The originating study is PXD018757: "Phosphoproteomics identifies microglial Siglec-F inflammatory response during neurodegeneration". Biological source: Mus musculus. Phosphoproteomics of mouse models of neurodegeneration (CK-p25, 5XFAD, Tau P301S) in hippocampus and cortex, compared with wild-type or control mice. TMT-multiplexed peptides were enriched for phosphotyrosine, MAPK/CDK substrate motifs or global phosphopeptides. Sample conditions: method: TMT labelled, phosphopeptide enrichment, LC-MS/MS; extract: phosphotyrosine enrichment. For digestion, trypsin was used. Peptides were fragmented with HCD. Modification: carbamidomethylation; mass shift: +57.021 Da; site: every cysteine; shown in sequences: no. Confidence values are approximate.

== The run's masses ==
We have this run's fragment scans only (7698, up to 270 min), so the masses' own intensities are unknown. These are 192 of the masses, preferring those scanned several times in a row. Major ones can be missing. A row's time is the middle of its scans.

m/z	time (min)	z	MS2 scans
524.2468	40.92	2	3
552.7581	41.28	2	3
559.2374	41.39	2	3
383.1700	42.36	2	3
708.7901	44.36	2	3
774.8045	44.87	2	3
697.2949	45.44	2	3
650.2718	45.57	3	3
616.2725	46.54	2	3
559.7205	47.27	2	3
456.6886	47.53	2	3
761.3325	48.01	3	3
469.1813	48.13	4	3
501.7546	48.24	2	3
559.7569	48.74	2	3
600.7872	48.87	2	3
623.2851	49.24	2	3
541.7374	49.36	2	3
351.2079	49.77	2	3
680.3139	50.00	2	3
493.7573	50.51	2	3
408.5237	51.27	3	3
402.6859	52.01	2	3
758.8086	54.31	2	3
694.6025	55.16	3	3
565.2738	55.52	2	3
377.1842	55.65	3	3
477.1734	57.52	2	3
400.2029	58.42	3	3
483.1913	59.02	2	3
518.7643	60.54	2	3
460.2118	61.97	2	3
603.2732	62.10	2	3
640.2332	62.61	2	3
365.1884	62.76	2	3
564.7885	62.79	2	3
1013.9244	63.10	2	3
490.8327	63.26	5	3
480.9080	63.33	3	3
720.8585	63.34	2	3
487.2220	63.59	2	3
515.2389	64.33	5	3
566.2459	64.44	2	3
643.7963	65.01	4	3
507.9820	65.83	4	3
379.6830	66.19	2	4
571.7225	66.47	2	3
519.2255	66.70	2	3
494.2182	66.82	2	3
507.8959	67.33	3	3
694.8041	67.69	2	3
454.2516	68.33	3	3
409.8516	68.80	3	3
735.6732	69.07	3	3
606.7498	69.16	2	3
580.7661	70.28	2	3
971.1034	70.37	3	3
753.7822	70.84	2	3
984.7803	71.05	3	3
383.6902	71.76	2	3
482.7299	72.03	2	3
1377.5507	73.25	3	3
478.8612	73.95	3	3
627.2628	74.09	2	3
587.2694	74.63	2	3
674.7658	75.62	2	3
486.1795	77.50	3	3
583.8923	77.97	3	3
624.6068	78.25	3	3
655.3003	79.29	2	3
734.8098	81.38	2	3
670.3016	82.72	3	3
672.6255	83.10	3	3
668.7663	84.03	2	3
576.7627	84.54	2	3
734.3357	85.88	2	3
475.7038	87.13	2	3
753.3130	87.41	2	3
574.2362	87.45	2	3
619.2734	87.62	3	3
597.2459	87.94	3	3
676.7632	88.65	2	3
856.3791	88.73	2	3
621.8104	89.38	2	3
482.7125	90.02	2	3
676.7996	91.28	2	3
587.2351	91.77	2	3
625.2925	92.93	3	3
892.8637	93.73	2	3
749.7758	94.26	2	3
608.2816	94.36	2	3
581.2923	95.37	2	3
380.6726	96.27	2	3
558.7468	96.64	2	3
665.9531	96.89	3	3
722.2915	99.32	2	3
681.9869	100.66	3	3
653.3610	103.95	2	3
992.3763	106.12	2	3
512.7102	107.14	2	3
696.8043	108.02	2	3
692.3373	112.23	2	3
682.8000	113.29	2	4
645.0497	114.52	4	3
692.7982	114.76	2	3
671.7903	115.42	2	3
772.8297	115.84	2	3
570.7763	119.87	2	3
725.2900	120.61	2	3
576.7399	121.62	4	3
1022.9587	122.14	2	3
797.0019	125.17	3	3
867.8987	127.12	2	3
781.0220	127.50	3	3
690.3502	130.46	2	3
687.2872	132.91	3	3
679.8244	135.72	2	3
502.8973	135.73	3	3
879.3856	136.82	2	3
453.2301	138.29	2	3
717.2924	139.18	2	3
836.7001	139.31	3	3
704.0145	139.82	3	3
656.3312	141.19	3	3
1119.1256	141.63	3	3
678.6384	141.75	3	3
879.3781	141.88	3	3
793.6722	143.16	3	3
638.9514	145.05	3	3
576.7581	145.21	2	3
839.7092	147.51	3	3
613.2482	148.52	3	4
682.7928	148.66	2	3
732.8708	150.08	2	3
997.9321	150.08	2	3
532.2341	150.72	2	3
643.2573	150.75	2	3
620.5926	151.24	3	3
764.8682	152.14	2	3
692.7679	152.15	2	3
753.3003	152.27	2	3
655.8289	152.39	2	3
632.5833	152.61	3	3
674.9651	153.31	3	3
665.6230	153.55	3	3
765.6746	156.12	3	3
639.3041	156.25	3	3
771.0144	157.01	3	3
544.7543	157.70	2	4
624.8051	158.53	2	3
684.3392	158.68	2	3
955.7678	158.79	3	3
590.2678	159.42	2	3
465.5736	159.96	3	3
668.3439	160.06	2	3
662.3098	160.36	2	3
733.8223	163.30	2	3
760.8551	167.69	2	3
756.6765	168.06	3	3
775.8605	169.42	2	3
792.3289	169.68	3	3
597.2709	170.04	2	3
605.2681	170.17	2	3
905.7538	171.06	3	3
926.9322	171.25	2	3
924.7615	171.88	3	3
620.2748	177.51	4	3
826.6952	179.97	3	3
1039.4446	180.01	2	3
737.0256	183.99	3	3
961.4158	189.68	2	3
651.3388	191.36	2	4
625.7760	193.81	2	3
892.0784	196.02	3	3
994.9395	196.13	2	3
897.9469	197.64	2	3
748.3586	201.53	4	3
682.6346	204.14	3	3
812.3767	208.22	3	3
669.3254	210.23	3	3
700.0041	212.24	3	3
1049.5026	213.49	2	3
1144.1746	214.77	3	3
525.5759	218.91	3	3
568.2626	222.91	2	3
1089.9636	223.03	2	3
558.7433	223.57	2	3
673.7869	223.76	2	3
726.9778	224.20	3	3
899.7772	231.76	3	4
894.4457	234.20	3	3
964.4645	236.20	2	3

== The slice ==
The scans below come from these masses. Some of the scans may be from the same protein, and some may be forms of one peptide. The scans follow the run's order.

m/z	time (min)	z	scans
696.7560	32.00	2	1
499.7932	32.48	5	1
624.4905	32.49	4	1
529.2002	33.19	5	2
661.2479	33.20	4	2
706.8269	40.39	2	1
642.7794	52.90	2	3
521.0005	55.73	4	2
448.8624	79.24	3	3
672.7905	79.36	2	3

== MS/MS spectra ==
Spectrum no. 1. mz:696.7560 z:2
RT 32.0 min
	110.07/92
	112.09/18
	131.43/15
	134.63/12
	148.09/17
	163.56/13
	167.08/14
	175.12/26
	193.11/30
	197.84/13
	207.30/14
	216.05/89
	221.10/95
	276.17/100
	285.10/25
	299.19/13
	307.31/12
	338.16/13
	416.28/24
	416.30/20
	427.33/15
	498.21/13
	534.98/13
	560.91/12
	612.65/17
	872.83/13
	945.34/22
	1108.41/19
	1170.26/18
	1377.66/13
Suggested sequence: M(+15.99)HYSSHY(+79.97)DTR (80%)
Source protein: Disks large-associated protein 2 (Dlgap2, Q8BJ42), if the peptide is right
Marked peaks: 110.07 is imm(H) | 112.09 is imm(R-NH3) | 175.12 is y1 | 221.10 is b2-CH4SO | 276.17 is y2 | 285.10 is b2 | 945.34 is y7 | 1108.41 is y8

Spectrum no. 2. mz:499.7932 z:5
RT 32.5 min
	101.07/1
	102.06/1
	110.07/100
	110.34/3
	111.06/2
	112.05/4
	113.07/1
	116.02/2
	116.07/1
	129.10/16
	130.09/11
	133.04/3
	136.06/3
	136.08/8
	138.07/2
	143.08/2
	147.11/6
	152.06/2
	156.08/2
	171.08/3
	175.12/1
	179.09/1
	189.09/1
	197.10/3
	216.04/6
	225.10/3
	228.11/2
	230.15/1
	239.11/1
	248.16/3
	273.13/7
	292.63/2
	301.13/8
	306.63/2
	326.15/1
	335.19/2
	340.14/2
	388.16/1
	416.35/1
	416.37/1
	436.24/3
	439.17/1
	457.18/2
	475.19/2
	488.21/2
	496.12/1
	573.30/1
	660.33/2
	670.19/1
Suggested sequence: HYSSHY(+79.97)DTRDDCAM(+15.99)SHTSTK (75%); or HYSSHYDT(+79.97)RDDCAM(+15.99)SHTSTK (20%)
Source protein: Disks large-associated protein 2 (Dlgap2, Q8BJ42)
Marked peaks for the leading candidate: 110.07 is imm(H) | 116.07 is y2-NH3++ | 129.10 is y1-H2O | 130.09 is y1-NH3 | 133.04 is imm(C(cam)) | 136.08 is imm(Y) | 147.11 is y1 | 171.08 is int(TS-H2O) | 189.09 is int(TS) | 197.10 is int(SH-CO) | 216.04 is imm(Y(ph)) | 225.10 is int(SH) | 230.15 is y2-H2O | 239.11 is int(HT) | 248.16 is y2 | 273.13 is a2 | 301.13 is b2 | 306.63 is b5++ | 326.15 is int(SHT) | 335.19 is y3 | 388.16 is b3 | 436.24 is y4 | 457.18 is b4-H2O | 475.19 is b4 | 488.21 is int(DTRD) | 496.12 is int(HY(+79.97)D) | 573.30 is y5 | 660.33 is y6

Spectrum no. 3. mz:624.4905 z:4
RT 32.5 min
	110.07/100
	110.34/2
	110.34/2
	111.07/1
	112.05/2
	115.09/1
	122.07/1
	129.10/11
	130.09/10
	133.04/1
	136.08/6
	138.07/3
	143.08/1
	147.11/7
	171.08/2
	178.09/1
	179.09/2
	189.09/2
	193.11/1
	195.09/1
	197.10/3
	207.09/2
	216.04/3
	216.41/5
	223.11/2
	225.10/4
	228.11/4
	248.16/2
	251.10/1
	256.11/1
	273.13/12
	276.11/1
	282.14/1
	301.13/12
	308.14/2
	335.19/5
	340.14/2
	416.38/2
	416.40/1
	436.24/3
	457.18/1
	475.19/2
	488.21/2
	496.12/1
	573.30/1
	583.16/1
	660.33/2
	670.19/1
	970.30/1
Suggested sequence: HYSSHY(+79.97)DTRDDCAM(+15.99)SHTSTK (70%); or HYSSHYDT(+79.97)RDDCAM(+15.99)SHTSTK (10%)
Source protein: Disks large-associated protein 2 (Dlgap2, Q8BJ42), if the peptide is right
Marked peaks for the leading candidate: 110.07 is imm(H) | 129.10 is y1-H2O | 130.09 is y1-NH3 | 133.04 is imm(C(cam)) | 136.08 is imm(Y) | 147.11 is y1 | 171.08 is int(TS-H2O) | 189.09 is int(TS) | 197.10 is int(SH-CO) | 207.09 is int(SH-H2O) | 216.04 is imm(Y(ph)) | 223.11 is int(YS-CO) | 225.10 is int(SH) | 248.16 is y2 | 251.10 is int(YS) | 273.13 is a2 | 301.13 is b2 | 335.19 is y3 | 436.24 is y4 | 457.18 is b4-H2O | 475.19 is b4 | 488.21 is int(DTRD) | 496.12 is int(HY(+79.97)D) | 573.30 is y5 | 583.16 is int(SHY(+79.97)D) | 660.33 is y6 | 970.30 is b7

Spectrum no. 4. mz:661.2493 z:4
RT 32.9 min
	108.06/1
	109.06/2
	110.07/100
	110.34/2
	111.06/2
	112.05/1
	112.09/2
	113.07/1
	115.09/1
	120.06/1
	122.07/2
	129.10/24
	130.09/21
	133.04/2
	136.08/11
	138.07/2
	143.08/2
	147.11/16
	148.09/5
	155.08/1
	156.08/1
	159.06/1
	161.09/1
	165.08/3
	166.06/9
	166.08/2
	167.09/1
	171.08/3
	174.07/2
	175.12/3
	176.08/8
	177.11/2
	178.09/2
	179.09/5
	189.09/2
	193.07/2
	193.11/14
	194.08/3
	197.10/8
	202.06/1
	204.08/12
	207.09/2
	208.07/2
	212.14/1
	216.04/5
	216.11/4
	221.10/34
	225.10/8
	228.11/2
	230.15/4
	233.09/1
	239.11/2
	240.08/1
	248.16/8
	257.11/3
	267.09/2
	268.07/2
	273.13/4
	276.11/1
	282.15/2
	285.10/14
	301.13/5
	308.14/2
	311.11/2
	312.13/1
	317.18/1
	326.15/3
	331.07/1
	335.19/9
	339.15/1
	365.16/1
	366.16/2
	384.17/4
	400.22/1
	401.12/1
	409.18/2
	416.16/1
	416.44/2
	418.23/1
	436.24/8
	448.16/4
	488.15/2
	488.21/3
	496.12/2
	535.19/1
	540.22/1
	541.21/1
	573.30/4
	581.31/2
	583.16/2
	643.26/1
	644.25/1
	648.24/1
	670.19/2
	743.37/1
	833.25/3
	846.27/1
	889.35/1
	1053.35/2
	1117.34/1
Suggested sequence: M(+15.99)HYSSHY(+79.97)DTRDDCAM(+15.99)SHTSTK (55%); or M(+15.99)HYSS(+79.97)HYDTRDDCAM(+15.99)SHTSTK (20%); or M(+15.99)HYSSHYDTRDDCAM(+15.99)S(+79.97)HTSTK (5%)
Source protein: Disks large-associated protein 2 (Dlgap2, Q8BJ42), if the peptide is right
Marked peaks for the leading candidate: 110.07 is imm(H) | 112.09 is imm(R-NH3) | 129.10 is y1-H2O | 130.09 is y1-NH3 | 133.04 is imm(C(cam)) | 136.08 is imm(Y) | 147.11 is y1 | 161.09 is int(TS-CO) | 171.08 is int(TS-H2O) | 189.09 is int(TS) | 197.10 is int(SH-CO) | 207.09 is int(SH-H2O) | 216.04 is imm(Y(ph)) | 221.10 is b2-CH4SO | 225.10 is int(SH) | 230.15 is y2-H2O | 239.11 is int(HT) | 248.16 is y2 | 257.11 is a2 | 267.09 is b2-H2O | 273.13 is int(HY-CO) | 285.10 is b2 | 301.13 is int(HY) | 308.14 is int(SHT-H2O) | 312.13 is int(SSH) | 317.18 is y3-H2O | 326.15 is int(SHT) | 335.19 is y3 | 384.17 is b3-CH4SO | 418.23 is y4-H2O | 436.24 is y4 | 448.16 is b3 | 488.21 is int(DTRD) | 496.12 is int(HY(+79.97)D) | 535.19 is b4 | 573.30 is y5 | 583.16 is int(SHY(+79.97)D) | 743.37 is y7-CH4SO | 1053.35 is b8-CH4SO | 1117.34 is b8

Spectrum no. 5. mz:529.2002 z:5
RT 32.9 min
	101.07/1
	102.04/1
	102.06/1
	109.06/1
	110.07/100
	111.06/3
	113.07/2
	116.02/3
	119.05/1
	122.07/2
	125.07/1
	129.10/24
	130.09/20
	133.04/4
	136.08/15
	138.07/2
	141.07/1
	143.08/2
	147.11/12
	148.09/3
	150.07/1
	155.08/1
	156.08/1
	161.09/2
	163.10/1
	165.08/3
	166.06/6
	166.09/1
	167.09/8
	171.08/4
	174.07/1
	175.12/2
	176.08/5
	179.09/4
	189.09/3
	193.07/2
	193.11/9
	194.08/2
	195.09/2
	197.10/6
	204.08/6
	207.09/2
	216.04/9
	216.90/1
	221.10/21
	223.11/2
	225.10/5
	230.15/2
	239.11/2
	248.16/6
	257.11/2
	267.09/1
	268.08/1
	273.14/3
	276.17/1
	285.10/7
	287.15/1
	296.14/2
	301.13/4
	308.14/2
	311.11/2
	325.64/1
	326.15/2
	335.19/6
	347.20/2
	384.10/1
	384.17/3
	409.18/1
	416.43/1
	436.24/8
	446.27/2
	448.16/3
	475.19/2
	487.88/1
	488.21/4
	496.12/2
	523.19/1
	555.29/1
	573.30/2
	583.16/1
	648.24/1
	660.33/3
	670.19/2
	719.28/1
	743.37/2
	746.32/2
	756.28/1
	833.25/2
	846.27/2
Suggested sequence: M(+15.99)HYSSHY(+79.97)DTRDDCAM(+15.99)SHTSTK (60%); or M(+15.99)HYSS(+79.97)HYDTRDDCAM(+15.99)SHTSTK (10%); or M(+15.99)HYS(+79.97)SHYDTRDDCAM(+15.99)SHTSTK (10%); or M(+15.99)HYSSHYDT(+79.97)RDDCAM(+15.99)SHTSTK (5%)
Source protein: Disks large-associated protein 2 (Dlgap2, Q8BJ42)
Marked peaks for the leading candidate: 110.07 is imm(H) | 129.10 is y1-H2O | 130.09 is y1-NH3 | 133.04 is imm(C(cam)) | 136.08 is imm(Y) | 147.11 is y1 | 161.09 is int(TS-CO) | 171.08 is int(TS-H2O) | 189.09 is int(TS) | 197.10 is int(SH-CO) | 207.09 is int(SH-H2O) | 216.04 is imm(Y(ph)) | 221.10 is b2-CH4SO | 225.10 is int(SH) | 230.15 is y2-H2O | 239.11 is int(HT) | 248.16 is y2 | 257.11 is a2 | 267.09 is b2-H2O | 273.14 is int(HY-CO) | 285.10 is b2 | 287.15 is y5++ | 301.13 is int(HY) | 308.14 is int(SHT-H2O) | 326.15 is int(SHT) | 335.19 is y3 | 384.17 is b3-CH4SO | 436.24 is y4 | 448.16 is b3 | 475.19 is int(HYSS) | 488.21 is int(DTRD) | 496.12 is int(HY(+79.97)D) | 555.29 is y5-H2O | 573.30 is y5 | 583.16 is int(SHY(+79.97)D) | 660.33 is y6 | 743.37 is y7-CH4SO

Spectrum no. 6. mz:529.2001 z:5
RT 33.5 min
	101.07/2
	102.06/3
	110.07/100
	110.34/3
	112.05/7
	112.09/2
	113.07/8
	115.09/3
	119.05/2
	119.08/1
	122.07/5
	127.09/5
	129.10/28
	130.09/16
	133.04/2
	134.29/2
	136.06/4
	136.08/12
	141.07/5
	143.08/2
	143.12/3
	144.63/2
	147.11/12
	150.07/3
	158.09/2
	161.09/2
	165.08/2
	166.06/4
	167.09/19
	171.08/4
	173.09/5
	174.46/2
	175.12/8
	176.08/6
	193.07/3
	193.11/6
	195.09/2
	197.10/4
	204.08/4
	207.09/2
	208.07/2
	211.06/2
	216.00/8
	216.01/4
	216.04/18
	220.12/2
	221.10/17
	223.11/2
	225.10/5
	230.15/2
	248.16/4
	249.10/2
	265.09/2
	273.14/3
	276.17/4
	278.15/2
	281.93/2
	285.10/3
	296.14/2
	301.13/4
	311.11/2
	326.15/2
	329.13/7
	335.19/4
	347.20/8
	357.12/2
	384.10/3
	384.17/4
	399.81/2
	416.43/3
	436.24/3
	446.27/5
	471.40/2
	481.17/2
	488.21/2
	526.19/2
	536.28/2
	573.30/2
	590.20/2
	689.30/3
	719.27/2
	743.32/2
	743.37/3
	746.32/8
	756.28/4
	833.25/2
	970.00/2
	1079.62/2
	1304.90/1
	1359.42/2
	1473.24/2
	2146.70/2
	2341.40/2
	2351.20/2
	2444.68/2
Suggested sequence: M(+15.99)HYSSHY(+79.97)DTRDDCAM(+15.99)SHTSTK (50%); or M(+15.99)HY(+79.97)SSHYDTRDDCAM(+15.99)SHTSTK (25%)
Source protein: Disks large-associated protein 2 (Dlgap2, Q8BJ42), if the peptide is right
Marked peaks for the leading candidate: 110.07 is imm(H) | 112.09 is imm(R-NH3) | 129.10 is y1-H2O | 130.09 is y1-NH3 | 133.04 is imm(C(cam)) | 136.08 is imm(Y) | 147.11 is y1 | 216.04 is imm(Y(ph)) | 221.10 is b2-CH4SO | 230.15 is y2-H2O | 248.16 is y2 | 278.15 is y5-H2O++ | 285.10 is b2 | 326.15 is int(SHT) | 335.19 is y3 | 384.17 is b3-CH4SO | 436.24 is y4 | 488.21 is int(DTRD) | 573.30 is y5 | 743.37 is y7-CH4SO

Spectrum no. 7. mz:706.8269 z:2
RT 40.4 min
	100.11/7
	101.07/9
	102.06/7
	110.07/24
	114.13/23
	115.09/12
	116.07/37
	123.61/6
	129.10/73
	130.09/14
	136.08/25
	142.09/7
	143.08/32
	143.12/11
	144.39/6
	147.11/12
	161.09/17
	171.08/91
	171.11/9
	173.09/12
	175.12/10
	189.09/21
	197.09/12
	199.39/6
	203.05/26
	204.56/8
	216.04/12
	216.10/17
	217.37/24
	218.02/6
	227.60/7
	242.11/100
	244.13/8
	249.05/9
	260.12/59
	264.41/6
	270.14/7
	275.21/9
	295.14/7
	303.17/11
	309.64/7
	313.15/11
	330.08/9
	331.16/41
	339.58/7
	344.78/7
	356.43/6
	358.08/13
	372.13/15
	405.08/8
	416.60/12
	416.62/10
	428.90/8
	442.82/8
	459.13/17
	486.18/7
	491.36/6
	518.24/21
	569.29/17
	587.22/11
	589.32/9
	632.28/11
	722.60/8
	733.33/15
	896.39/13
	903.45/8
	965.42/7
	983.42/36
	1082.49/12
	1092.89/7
Suggested sequence: STAAVSYTNY(+79.97)KK (99%)
Source protein: Disks large-associated protein 2 (Dlgap2, Q8BJ42)
Marked peaks: 115.09 is int(AA-CO) | 129.10 is y1-H2O | 130.09 is y1-NH3 | 136.08 is imm(Y) | 143.08 is int(AA) | 143.12 is int(AV-CO) | 147.11 is y1 | 161.09 is a2 | 171.08 is b2-H2O | 171.11 is int(AV) | 173.09 is int(TA) | 189.09 is b2 | 216.04 is imm(Y(ph)) | 216.10 is int(TN) | 242.11 is b3-H2O | 244.13 is int(TAA) | 260.12 is b3 | 275.21 is y2 | 303.17 is a4 | 313.15 is b4-H2O | 330.08 is int(NY(+79.97)-CO) | 331.16 is b4 | 358.08 is int(NY(+79.97)) | 372.13 is int(Y(+79.97)K) | 459.13 is int(TNY(+79.97)) | 486.18 is int(NY(+79.97)K) | 518.24 is y3 | 587.22 is int(TNY(+79.97)K) | 632.28 is y4 | 733.33 is y5 | 896.39 is y6 | 965.42 is y7-H2O | 983.42 is y7 | 1082.49 is y8

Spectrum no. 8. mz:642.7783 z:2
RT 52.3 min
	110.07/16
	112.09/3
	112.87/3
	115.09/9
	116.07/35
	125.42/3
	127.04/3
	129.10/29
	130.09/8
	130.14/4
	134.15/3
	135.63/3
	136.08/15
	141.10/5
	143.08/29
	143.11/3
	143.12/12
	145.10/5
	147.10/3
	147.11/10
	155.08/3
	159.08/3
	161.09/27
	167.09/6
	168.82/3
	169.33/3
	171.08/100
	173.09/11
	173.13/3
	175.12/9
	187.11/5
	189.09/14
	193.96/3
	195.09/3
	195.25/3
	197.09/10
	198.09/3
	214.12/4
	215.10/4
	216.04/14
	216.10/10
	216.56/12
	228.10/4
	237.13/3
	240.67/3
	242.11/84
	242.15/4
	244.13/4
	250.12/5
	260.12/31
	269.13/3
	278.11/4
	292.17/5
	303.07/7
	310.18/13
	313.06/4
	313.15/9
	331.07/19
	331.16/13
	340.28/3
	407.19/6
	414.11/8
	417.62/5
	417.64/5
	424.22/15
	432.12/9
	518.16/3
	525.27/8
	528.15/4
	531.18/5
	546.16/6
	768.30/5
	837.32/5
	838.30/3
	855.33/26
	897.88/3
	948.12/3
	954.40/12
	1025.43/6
Relative to scan 7, this peptide measures about 128.10 Da lighter. The peaks in common include scan 7's b2, b3, b4 and y1. Moved by the same mass: scan 7's y6 to 768.30 (y5 here), y7 to 855.33 (y6 here), y8 to 954.40 (y7 here).
Suggested sequence: STAAVSY(+79.97)TNYK (99%)
Source protein: Disks large-associated protein 2 (Dlgap2, Q8BJ42)
Marked peaks: 115.09 is int(AA-CO) | 129.10 is y1-H2O | 130.09 is y1-NH3 | 136.08 is imm(Y) | 143.08 is int(AA) | 145.10 is int(TA-CO) | 147.11 is y1 | 155.08 is int(TA-H2O) | 161.09 is a2 | 171.08 is b2-H2O | 173.09 is int(TA) | 187.11 is int(VS) | 189.09 is b2 | 198.09 is int(TN-H2O) | 216.04 is imm(Y(ph)) | 216.10 is int(TN) | 242.11 is b3-H2O | 242.15 is int(AAV) | 244.13 is int(TAA) | 250.12 is int(NY-CO) | 260.12 is b3 | 278.11 is int(NY) | 292.17 is y2-H2O | 303.07 is int(SY(+79.97)-CO) | 310.18 is y2 | 313.06 is int(SY(+79.97)-H2O) | 313.15 is b4-H2O | 331.07 is int(SY(+79.97)) | 331.16 is b4 | 407.19 is y3-NH3 | 414.11 is int(SY(+79.97)T-H2O) | 424.22 is y3 | 432.12 is int(SY(+79.97)T) | 525.27 is y4 | 531.18 is int(VSY(+79.97)T) | 546.16 is int(SY(+79.97)TN) | 768.30 is y5 | 837.32 is y6-H2O | 838.30 is y6-NH3 | 855.33 is y6 | 954.40 is y7 | 1025.43 is y8

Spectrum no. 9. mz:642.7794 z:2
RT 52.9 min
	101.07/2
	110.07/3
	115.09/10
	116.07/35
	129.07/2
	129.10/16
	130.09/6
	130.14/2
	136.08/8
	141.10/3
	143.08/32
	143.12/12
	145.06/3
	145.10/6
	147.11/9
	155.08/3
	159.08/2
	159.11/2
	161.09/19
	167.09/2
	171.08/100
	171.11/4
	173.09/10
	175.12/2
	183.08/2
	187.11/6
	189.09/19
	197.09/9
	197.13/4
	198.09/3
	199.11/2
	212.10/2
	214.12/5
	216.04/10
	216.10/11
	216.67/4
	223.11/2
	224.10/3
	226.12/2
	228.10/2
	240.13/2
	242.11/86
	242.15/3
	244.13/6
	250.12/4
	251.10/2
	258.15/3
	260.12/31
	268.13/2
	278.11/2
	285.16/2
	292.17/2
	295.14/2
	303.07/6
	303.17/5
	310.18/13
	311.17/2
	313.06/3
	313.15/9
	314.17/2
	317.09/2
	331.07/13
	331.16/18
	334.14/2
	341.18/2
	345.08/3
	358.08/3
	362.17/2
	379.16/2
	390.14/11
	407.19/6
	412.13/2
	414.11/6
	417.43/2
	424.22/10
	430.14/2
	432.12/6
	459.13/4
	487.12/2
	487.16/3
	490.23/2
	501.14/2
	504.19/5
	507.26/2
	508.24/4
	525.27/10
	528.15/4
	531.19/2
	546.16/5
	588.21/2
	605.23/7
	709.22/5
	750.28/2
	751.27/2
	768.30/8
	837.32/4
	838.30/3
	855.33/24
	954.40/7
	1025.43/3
The same precursor as scan 8. Shared peaks include that scan's y1, y2, y3, y4, y5, y6, y7 and y8.
Suggested sequence: STAAVSY(+79.97)TNYK (90%); or STAAVSYTNY(+79.97)K (5%)
Source protein: Disks large-associated protein 2 (Dlgap2, Q8BJ42)
Marked peaks for the leading candidate: 115.09 is int(AA-CO) | 129.10 is y1-H2O | 130.09 is y1-NH3 | 136.08 is imm(Y) | 143.08 is int(AA) | 143.12 is int(AV-CO) | 145.10 is int(TA-CO) | 147.11 is y1 | 155.08 is int(TA-H2O) | 159.11 is int(VS-CO) | 161.09 is a2 | 171.08 is b2-H2O | 171.11 is int(AV) | 173.09 is int(TA) | 187.11 is int(VS) | 189.09 is b2 | 198.09 is int(TN-H2O) | 216.04 is imm(Y(ph)) | 216.10 is int(TN) | 226.12 is int(TAA-H2O) | 240.13 is int(AVS-H2O) | 242.11 is b3-H2O | 242.15 is int(AAV) | 244.13 is int(TAA) | 250.12 is int(NY-CO) | 258.15 is int(AVS) | 260.12 is b3 | 278.11 is int(NY) | 292.17 is y2-H2O | 303.07 is int(SY(+79.97)-CO) | 303.17 is a4 | 310.18 is y2 | 313.06 is int(SY(+79.97)-H2O) | 313.15 is b4-H2O | 317.09 is int(Y(+79.97)T-CO) | 331.07 is int(SY(+79.97)) | 331.16 is b4 | 345.08 is int(Y(+79.97)T) | 379.16 is int(TNY) | 407.19 is y3-NH3 | 412.13 is int(VSY(+79.97)-H2O) | 414.11 is int(SY(+79.97)T-H2O) | 424.22 is y3 | 430.14 is int(VSY(+79.97)) | 432.12 is int(SY(+79.97)T) | 459.13 is int(Y(+79.97)TN) | 507.26 is y4-H2O | 508.24 is y4-NH3 | 525.27 is y4 | 531.19 is int(VSY(+79.97)T) | 546.16 is int(SY(+79.97)TN) | 750.28 is y5-H2O | 751.27 is y5-NH3 | 768.30 is y5 | 837.32 is y6-H2O | 838.30 is y6-NH3 | 855.33 is y6 | 954.40 is y7 | 1025.43 is y8

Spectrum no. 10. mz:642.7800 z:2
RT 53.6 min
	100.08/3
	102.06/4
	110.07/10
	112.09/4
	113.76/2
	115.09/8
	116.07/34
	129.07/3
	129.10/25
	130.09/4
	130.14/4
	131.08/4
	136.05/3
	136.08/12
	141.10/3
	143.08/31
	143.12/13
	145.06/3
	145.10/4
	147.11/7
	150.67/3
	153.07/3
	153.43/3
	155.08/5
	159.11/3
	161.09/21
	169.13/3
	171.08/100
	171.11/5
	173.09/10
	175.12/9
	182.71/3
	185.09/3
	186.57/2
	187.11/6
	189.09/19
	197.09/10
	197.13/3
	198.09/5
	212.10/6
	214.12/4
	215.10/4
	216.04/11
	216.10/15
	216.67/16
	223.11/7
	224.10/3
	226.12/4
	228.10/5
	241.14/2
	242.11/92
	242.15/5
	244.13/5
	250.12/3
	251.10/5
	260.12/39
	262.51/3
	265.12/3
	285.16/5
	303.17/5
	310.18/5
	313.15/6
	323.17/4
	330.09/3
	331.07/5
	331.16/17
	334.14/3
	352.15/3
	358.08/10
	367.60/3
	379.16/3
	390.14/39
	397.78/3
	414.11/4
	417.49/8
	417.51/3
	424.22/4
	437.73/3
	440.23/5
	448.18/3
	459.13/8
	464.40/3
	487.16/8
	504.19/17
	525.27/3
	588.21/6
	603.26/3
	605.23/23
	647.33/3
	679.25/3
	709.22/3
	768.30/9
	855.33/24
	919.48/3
The same precursor as scan 9. A modification may sit on another residue here, which would move the fragments between the two sites. The peaks in common include that scan's b2, b3, b4, y1, y5 and y6.
Suggested sequence: STAAVSYTNY(+79.97)K (99%)
Source protein: Disks large-associated protein 2 (Dlgap2, Q8BJ42)
Marked peaks: 115.09 is int(AA-CO) | 129.10 is y1-H2O | 130.09 is y1-NH3 | 136.08 is imm(Y) | 143.08 is int(AA) | 143.12 is int(AV-CO) | 145.10 is int(TA-CO) | 147.11 is y1 | 155.08 is int(TA-H2O) | 159.11 is int(VS-CO) | 161.09 is a2 | 171.08 is b2-H2O | 171.11 is int(AV) | 173.09 is int(TA) | 187.11 is int(VS) | 189.09 is b2 | 198.09 is int(TN-H2O) | 216.04 is imm(Y(ph)) | 216.10 is int(TN) | 223.11 is int(SY-CO) | 226.12 is int(TAA-H2O) | 242.11 is b3-H2O | 242.15 is int(AAV) | 244.13 is int(TAA) | 251.10 is int(SY) | 260.12 is b3 | 265.12 is int(YT) | 303.17 is a4 | 313.15 is b4-H2O | 330.09 is int(NY(+79.97)-CO) | 331.16 is b4 | 334.14 is int(SYT-H2O) | 352.15 is int(SYT) | 358.08 is int(NY(+79.97)) | 379.16 is int(YTN) | 390.14 is y2 | 459.13 is int(TNY(+79.97)) | 487.16 is y3-NH3 | 504.19 is y3 | 588.21 is y4-NH3 | 605.23 is y4 | 768.30 is y5 | 855.33 is y6

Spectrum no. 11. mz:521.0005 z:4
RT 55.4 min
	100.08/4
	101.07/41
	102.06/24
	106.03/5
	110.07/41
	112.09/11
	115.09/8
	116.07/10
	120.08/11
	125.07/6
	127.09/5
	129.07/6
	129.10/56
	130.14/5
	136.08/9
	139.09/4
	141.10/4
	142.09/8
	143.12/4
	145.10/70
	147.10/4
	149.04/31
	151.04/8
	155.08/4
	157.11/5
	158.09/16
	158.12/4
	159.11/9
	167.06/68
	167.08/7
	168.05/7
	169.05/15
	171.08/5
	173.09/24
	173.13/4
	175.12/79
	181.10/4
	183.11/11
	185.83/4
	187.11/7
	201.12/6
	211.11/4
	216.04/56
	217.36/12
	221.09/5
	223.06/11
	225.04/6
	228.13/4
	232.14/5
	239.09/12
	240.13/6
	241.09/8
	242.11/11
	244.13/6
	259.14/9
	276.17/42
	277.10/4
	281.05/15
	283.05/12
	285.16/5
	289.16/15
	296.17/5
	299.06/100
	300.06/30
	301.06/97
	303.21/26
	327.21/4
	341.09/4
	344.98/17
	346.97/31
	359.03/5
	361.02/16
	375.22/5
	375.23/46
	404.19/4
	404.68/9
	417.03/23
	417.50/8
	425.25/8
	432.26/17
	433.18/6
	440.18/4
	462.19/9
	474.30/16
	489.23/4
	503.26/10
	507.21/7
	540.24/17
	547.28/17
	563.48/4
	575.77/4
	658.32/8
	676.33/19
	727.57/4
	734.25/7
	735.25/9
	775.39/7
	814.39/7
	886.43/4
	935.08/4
Suggested sequence: GLREY(+79.97)HSVGVQVEDEKR (95%)
Source protein: Disks large-associated protein 2 (Dlgap2, Q8BJ42)
Marked peaks: 101.07 is imm(Q) | 102.06 is imm(E) | 110.07 is imm(H) | 112.09 is imm(R-NH3) | 136.08 is imm(Y) | 143.12 is a2 | 157.11 is y1-H2O | 158.09 is y1-NH3 | 175.12 is y1 | 216.04 is imm(Y(ph)) | 303.21 is y2 | 327.21 is b3 | 432.26 is y3 | 462.19 is b7++ | 540.24 is b9++ | 547.28 is y4 | 658.32 is y5-H2O | 676.33 is y5 | 775.39 is y6 | 886.43 is y7-NH3

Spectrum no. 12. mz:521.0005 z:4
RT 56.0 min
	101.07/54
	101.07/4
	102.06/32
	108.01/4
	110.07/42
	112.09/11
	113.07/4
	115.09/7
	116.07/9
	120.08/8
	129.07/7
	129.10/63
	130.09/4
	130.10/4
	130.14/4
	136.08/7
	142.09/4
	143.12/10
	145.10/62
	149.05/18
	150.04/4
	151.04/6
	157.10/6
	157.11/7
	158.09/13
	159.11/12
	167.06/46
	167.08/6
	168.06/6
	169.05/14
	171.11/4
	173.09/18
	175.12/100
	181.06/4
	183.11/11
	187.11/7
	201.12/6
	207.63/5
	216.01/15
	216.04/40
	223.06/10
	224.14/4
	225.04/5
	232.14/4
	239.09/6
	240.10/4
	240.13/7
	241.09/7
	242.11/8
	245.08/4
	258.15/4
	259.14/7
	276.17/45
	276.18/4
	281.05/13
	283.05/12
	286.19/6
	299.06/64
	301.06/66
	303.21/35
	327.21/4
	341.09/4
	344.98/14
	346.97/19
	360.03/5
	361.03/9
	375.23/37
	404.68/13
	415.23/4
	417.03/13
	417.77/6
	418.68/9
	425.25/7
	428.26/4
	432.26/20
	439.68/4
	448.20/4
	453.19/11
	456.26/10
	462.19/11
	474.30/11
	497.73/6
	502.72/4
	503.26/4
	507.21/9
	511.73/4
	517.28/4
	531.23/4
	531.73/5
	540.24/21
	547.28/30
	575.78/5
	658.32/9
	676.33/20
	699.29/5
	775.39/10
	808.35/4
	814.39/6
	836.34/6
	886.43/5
The same precursor as scan 11. The peaks in common include scan 11's b7++, b9++, y1, y2, y3, y4, y5 and y6.
Suggested sequence: GLREY(+79.97)HSVGVQVEDEKR (99%)
Source protein: Disks large-associated protein 2 (Dlgap2, Q8BJ42)
Marked peaks: 101.07 is imm(Q) | 102.06 is imm(E) | 110.07 is imm(H) | 112.09 is imm(R-NH3) | 136.08 is imm(Y) | 143.12 is a2 | 157.11 is y1-H2O | 158.09 is y1-NH3 | 171.11 is b2 | 175.12 is y1 | 207.63 is y3-H2O++ | 216.04 is imm(Y(ph)) | 259.14 is y6+++ | 286.19 is y2-NH3 | 303.21 is y2 | 327.21 is b3 | 415.23 is y3-NH3 | 418.68 is b6++ | 428.26 is a4 | 432.26 is y3 | 453.19 is b7-H2O++ | 456.26 is b4 | 462.19 is b7++ | 502.72 is b8-H2O++ | 511.73 is b8++ | 531.23 is b9-H2O++ | 531.73 is b9-H2O++ M+1 | 540.24 is b9++ | 547.28 is y4 | 658.32 is y5-H2O | 676.33 is y5 | 699.29 is b5 | 775.39 is y6 | 808.35 is a6 | 836.34 is b6 | 886.43 is y7-NH3

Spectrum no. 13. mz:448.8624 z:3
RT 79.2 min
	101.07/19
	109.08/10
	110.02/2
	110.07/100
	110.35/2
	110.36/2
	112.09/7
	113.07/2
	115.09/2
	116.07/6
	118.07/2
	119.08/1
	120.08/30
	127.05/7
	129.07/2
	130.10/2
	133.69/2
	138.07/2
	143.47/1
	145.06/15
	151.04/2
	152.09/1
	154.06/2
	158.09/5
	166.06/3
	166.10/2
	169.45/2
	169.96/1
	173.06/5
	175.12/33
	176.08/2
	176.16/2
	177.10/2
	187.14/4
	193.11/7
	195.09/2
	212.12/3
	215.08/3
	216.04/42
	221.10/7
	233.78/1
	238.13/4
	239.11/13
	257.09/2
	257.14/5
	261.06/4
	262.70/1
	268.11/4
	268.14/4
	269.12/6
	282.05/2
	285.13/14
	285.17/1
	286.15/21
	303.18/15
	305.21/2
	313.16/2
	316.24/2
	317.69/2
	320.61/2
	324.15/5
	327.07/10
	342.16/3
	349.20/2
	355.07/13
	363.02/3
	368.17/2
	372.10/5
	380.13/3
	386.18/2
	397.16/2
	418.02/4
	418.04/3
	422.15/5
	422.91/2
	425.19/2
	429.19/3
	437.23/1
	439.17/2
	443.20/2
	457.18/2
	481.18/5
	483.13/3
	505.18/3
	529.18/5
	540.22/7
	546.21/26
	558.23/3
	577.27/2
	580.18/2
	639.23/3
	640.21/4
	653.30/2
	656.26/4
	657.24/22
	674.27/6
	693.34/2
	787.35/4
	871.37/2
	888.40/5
Suggested sequence: DGFHTLQY(+79.97)QR (99%)
Source protein: Disks large-associated protein 2 (Dlgap2, Q8BJ42)
Marked peaks: 101.07 is imm(Q) | 110.07 is imm(H) | 112.09 is imm(R-NH3) | 120.08 is imm(F) | 145.06 is a2 | 152.09 is y2++ | 158.09 is y1-NH3 | 173.06 is b2 | 175.12 is y1 | 216.04 is imm(Y(ph)) | 221.10 is int(HT-H2O) | 239.11 is int(HT) | 257.14 is int(FH-CO) | 285.13 is int(FH) | 285.17 is y2-H2O | 286.15 is y2-NH3 | 303.18 is y2 | 342.16 is int(GFH) | 368.17 is int(FHT-H2O) | 372.10 is int(QY(+79.97)) | 386.18 is int(FHT) | 429.19 is a4 | 439.17 is b4-H2O | 443.20 is int(GFHT) | 457.18 is b4 | 529.18 is y3-NH3 | 540.22 is b5-H2O | 546.21 is y3 | 558.23 is b5 | 653.30 is b6-H2O | 656.26 is y4-H2O | 657.24 is y4-NH3 | 674.27 is y4 | 787.35 is y5 | 871.37 is y6-NH3 | 888.40 is y6

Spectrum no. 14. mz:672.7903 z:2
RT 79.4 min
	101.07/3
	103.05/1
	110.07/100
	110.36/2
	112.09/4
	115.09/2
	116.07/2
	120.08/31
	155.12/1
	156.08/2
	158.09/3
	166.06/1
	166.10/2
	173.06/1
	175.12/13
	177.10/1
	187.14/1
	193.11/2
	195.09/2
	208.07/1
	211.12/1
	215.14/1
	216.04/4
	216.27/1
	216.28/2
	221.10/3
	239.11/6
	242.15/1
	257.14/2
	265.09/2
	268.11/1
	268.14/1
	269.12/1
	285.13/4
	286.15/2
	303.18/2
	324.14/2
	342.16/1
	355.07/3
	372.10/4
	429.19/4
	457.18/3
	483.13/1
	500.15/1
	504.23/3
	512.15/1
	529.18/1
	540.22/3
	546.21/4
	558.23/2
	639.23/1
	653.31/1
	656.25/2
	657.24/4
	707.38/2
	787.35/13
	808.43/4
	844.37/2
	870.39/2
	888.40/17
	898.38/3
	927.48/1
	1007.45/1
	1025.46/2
Same neutral mass as scan 13, at another charge and at about the same time. Recurring here: that scan's b2, b4, b5, y1, y2, y3, y5 and y6.
Suggested sequence: DGFHTLQY(+79.97)QR (99%)
Source protein: Disks large-associated protein 2 (Dlgap2, Q8BJ42)
Marked peaks: 101.07 is imm(Q) | 110.07 is imm(H) | 112.09 is imm(R-NH3) | 120.08 is imm(F) | 158.09 is y1-NH3 | 173.06 is b2 | 175.12 is y1 | 187.14 is int(TL-CO) | 211.12 is int(HT-CO) | 215.14 is int(TL) | 216.04 is imm(Y(ph)) | 221.10 is int(HT-H2O) | 239.11 is int(HT) | 242.15 is int(LQ) | 257.14 is int(FH-CO) | 285.13 is int(FH) | 286.15 is y2-NH3 | 303.18 is y2 | 342.16 is int(GFH) | 372.10 is int(QY(+79.97)) | 429.19 is a4 | 457.18 is b4 | 500.15 is int(QY(+79.97)Q) | 504.23 is y7-H2O++ | 529.18 is y3-NH3 | 540.22 is b5-H2O | 546.21 is y3 | 558.23 is b5 | 653.31 is b6-H2O | 656.25 is y4-H2O | 657.24 is y4-NH3 | 787.35 is y5 | 870.39 is y6-H2O | 888.40 is y6 | 1007.45 is y7-H2O | 1025.46 is y7

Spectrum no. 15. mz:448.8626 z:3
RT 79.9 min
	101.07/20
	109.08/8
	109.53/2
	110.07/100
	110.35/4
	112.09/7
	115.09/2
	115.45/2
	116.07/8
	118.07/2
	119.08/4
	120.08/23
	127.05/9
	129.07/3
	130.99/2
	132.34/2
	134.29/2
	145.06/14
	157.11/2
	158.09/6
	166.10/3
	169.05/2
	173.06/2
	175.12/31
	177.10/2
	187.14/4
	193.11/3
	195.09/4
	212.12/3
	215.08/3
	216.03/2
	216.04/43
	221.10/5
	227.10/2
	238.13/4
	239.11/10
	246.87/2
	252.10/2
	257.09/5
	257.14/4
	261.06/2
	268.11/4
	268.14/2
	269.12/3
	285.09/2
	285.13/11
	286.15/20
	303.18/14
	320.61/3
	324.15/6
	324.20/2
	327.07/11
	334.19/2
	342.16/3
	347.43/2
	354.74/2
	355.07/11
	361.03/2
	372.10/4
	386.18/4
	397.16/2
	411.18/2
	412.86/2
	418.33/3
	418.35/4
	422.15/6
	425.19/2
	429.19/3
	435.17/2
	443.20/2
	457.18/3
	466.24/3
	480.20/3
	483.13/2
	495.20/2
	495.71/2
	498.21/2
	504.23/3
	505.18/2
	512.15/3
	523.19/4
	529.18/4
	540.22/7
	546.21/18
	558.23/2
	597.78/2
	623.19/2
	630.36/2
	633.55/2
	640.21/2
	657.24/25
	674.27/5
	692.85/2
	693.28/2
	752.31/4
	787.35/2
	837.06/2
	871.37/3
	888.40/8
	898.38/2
The same neutral mass as scan 14, in a different charge state and at about the same time. The peaks in common include that scan's b2, b4, b5, y1, y2, y3, y5 and y6.
Suggested sequence: DGFHTLQY(+79.97)QR (99%)
Source protein: Disks large-associated protein 2 (Dlgap2, Q8BJ42)
Marked peaks: 101.07 is imm(Q) | 110.07 is imm(H) | 112.09 is imm(R-NH3) | 120.08 is imm(F) | 145.06 is a2 | 157.11 is y1-H2O | 158.09 is y1-NH3 | 173.06 is b2 | 175.12 is y1 | 216.04 is imm(Y(ph)) | 221.10 is int(HT-H2O) | 239.11 is int(HT) | 257.14 is int(FH-CO) | 285.13 is int(FH) | 286.15 is y2-NH3 | 303.18 is y2 | 342.16 is int(GFH) | 372.10 is int(QY(+79.97)) | 386.18 is int(FHT) | 429.19 is a4 | 443.20 is int(GFHT) | 457.18 is b4 | 504.23 is y7-H2O++ | 529.18 is y3-NH3 | 540.22 is b5-H2O | 546.21 is y3 | 558.23 is b5 | 657.24 is y4-NH3 | 674.27 is y4 | 787.35 is y5 | 871.37 is y6-NH3 | 888.40 is y6

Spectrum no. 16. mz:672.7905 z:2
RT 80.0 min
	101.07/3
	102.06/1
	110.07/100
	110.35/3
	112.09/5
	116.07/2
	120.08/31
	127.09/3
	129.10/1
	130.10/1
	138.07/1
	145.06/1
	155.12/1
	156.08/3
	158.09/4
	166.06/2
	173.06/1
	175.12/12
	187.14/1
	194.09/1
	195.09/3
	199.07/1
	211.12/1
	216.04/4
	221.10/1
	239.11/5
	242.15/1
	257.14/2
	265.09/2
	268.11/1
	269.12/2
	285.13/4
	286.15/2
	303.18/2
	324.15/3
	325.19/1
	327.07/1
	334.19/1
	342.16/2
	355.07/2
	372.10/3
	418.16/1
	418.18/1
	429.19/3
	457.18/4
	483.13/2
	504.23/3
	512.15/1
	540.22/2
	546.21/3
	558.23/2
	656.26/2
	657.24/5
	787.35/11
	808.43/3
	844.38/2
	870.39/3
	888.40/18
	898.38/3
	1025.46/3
The same precursor as scan 14. Shared peaks include scan 14's b4, b5, y1, y2, y3, y5, y6 and y7.
Suggested sequence: DGFHTLQY(+79.97)QR (99%)
Source protein: Disks large-associated protein 2 (Dlgap2, Q8BJ42)
Marked peaks: 101.07 is imm(Q) | 110.07 is imm(H) | 112.09 is imm(R-NH3) | 120.08 is imm(F) | 145.06 is a2 | 158.09 is y1-NH3 | 173.06 is b2 | 175.12 is y1 | 211.12 is int(HT-CO) | 216.04 is imm(Y(ph)) | 221.10 is int(HT-H2O) | 239.11 is int(HT) | 242.15 is int(LQ) | 257.14 is int(FH-CO) | 285.13 is int(FH) | 286.15 is y2-NH3 | 303.18 is y2 | 342.16 is int(GFH) | 372.10 is int(QY(+79.97)) | 429.19 is a4 | 457.18 is b4 | 504.23 is y7-H2O++ | 540.22 is b5-H2O | 546.21 is y3 | 558.23 is b5 | 656.26 is y4-H2O | 657.24 is y4-NH3 | 787.35 is y5 | 870.39 is y6-H2O | 888.40 is y6 | 1025.46 is y7

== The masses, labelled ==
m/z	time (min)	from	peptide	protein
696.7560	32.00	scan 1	M(+15.99)HYSSHY(+79.97)DTR (uncertain)	Dlgap2, if the peptide is right
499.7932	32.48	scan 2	HYSSHY(+79.97)DTRDDCAM(+15.99)SHTSTK (site uncertain)	Dlgap2
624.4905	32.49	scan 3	HYSSHY(+79.97)DTRDDCAM(+15.99)SHTSTK (uncertain)	Dlgap2, if the peptide is right
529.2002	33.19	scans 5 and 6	M(+15.99)HYSSHY(+79.97)DTRDDCAM(+15.99)SHTSTK (site uncertain)	Dlgap2
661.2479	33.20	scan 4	M(+15.99)HYSSHY(+79.97)DTRDDCAM(+15.99)SHTSTK (uncertain)	Dlgap2, if the peptide is right
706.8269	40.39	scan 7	STAAVSYTNY(+79.97)KK	Dlgap2
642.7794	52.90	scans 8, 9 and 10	STAAVSY(+79.97)TNYK	Dlgap2
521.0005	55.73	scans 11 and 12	GLREY(+79.97)HSVGVQVEDEKR	Dlgap2
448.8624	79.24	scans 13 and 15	DGFHTLQY(+79.97)QR	Dlgap2
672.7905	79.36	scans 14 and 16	DGFHTLQY(+79.97)QR	Dlgap2

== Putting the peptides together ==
- Scans 2, 5, 7, 8, 9, 10, 11, 12, 13, 14, 15 and 16: 6 peptides of Disks large-associated protein 2 (Dlgap2, Q8BJ42). These scans cover residues 167-187, 208-217, 604-615 and 751-767 of its 1059 residues. Scans 1, 3, 4 and 6 may belong here too.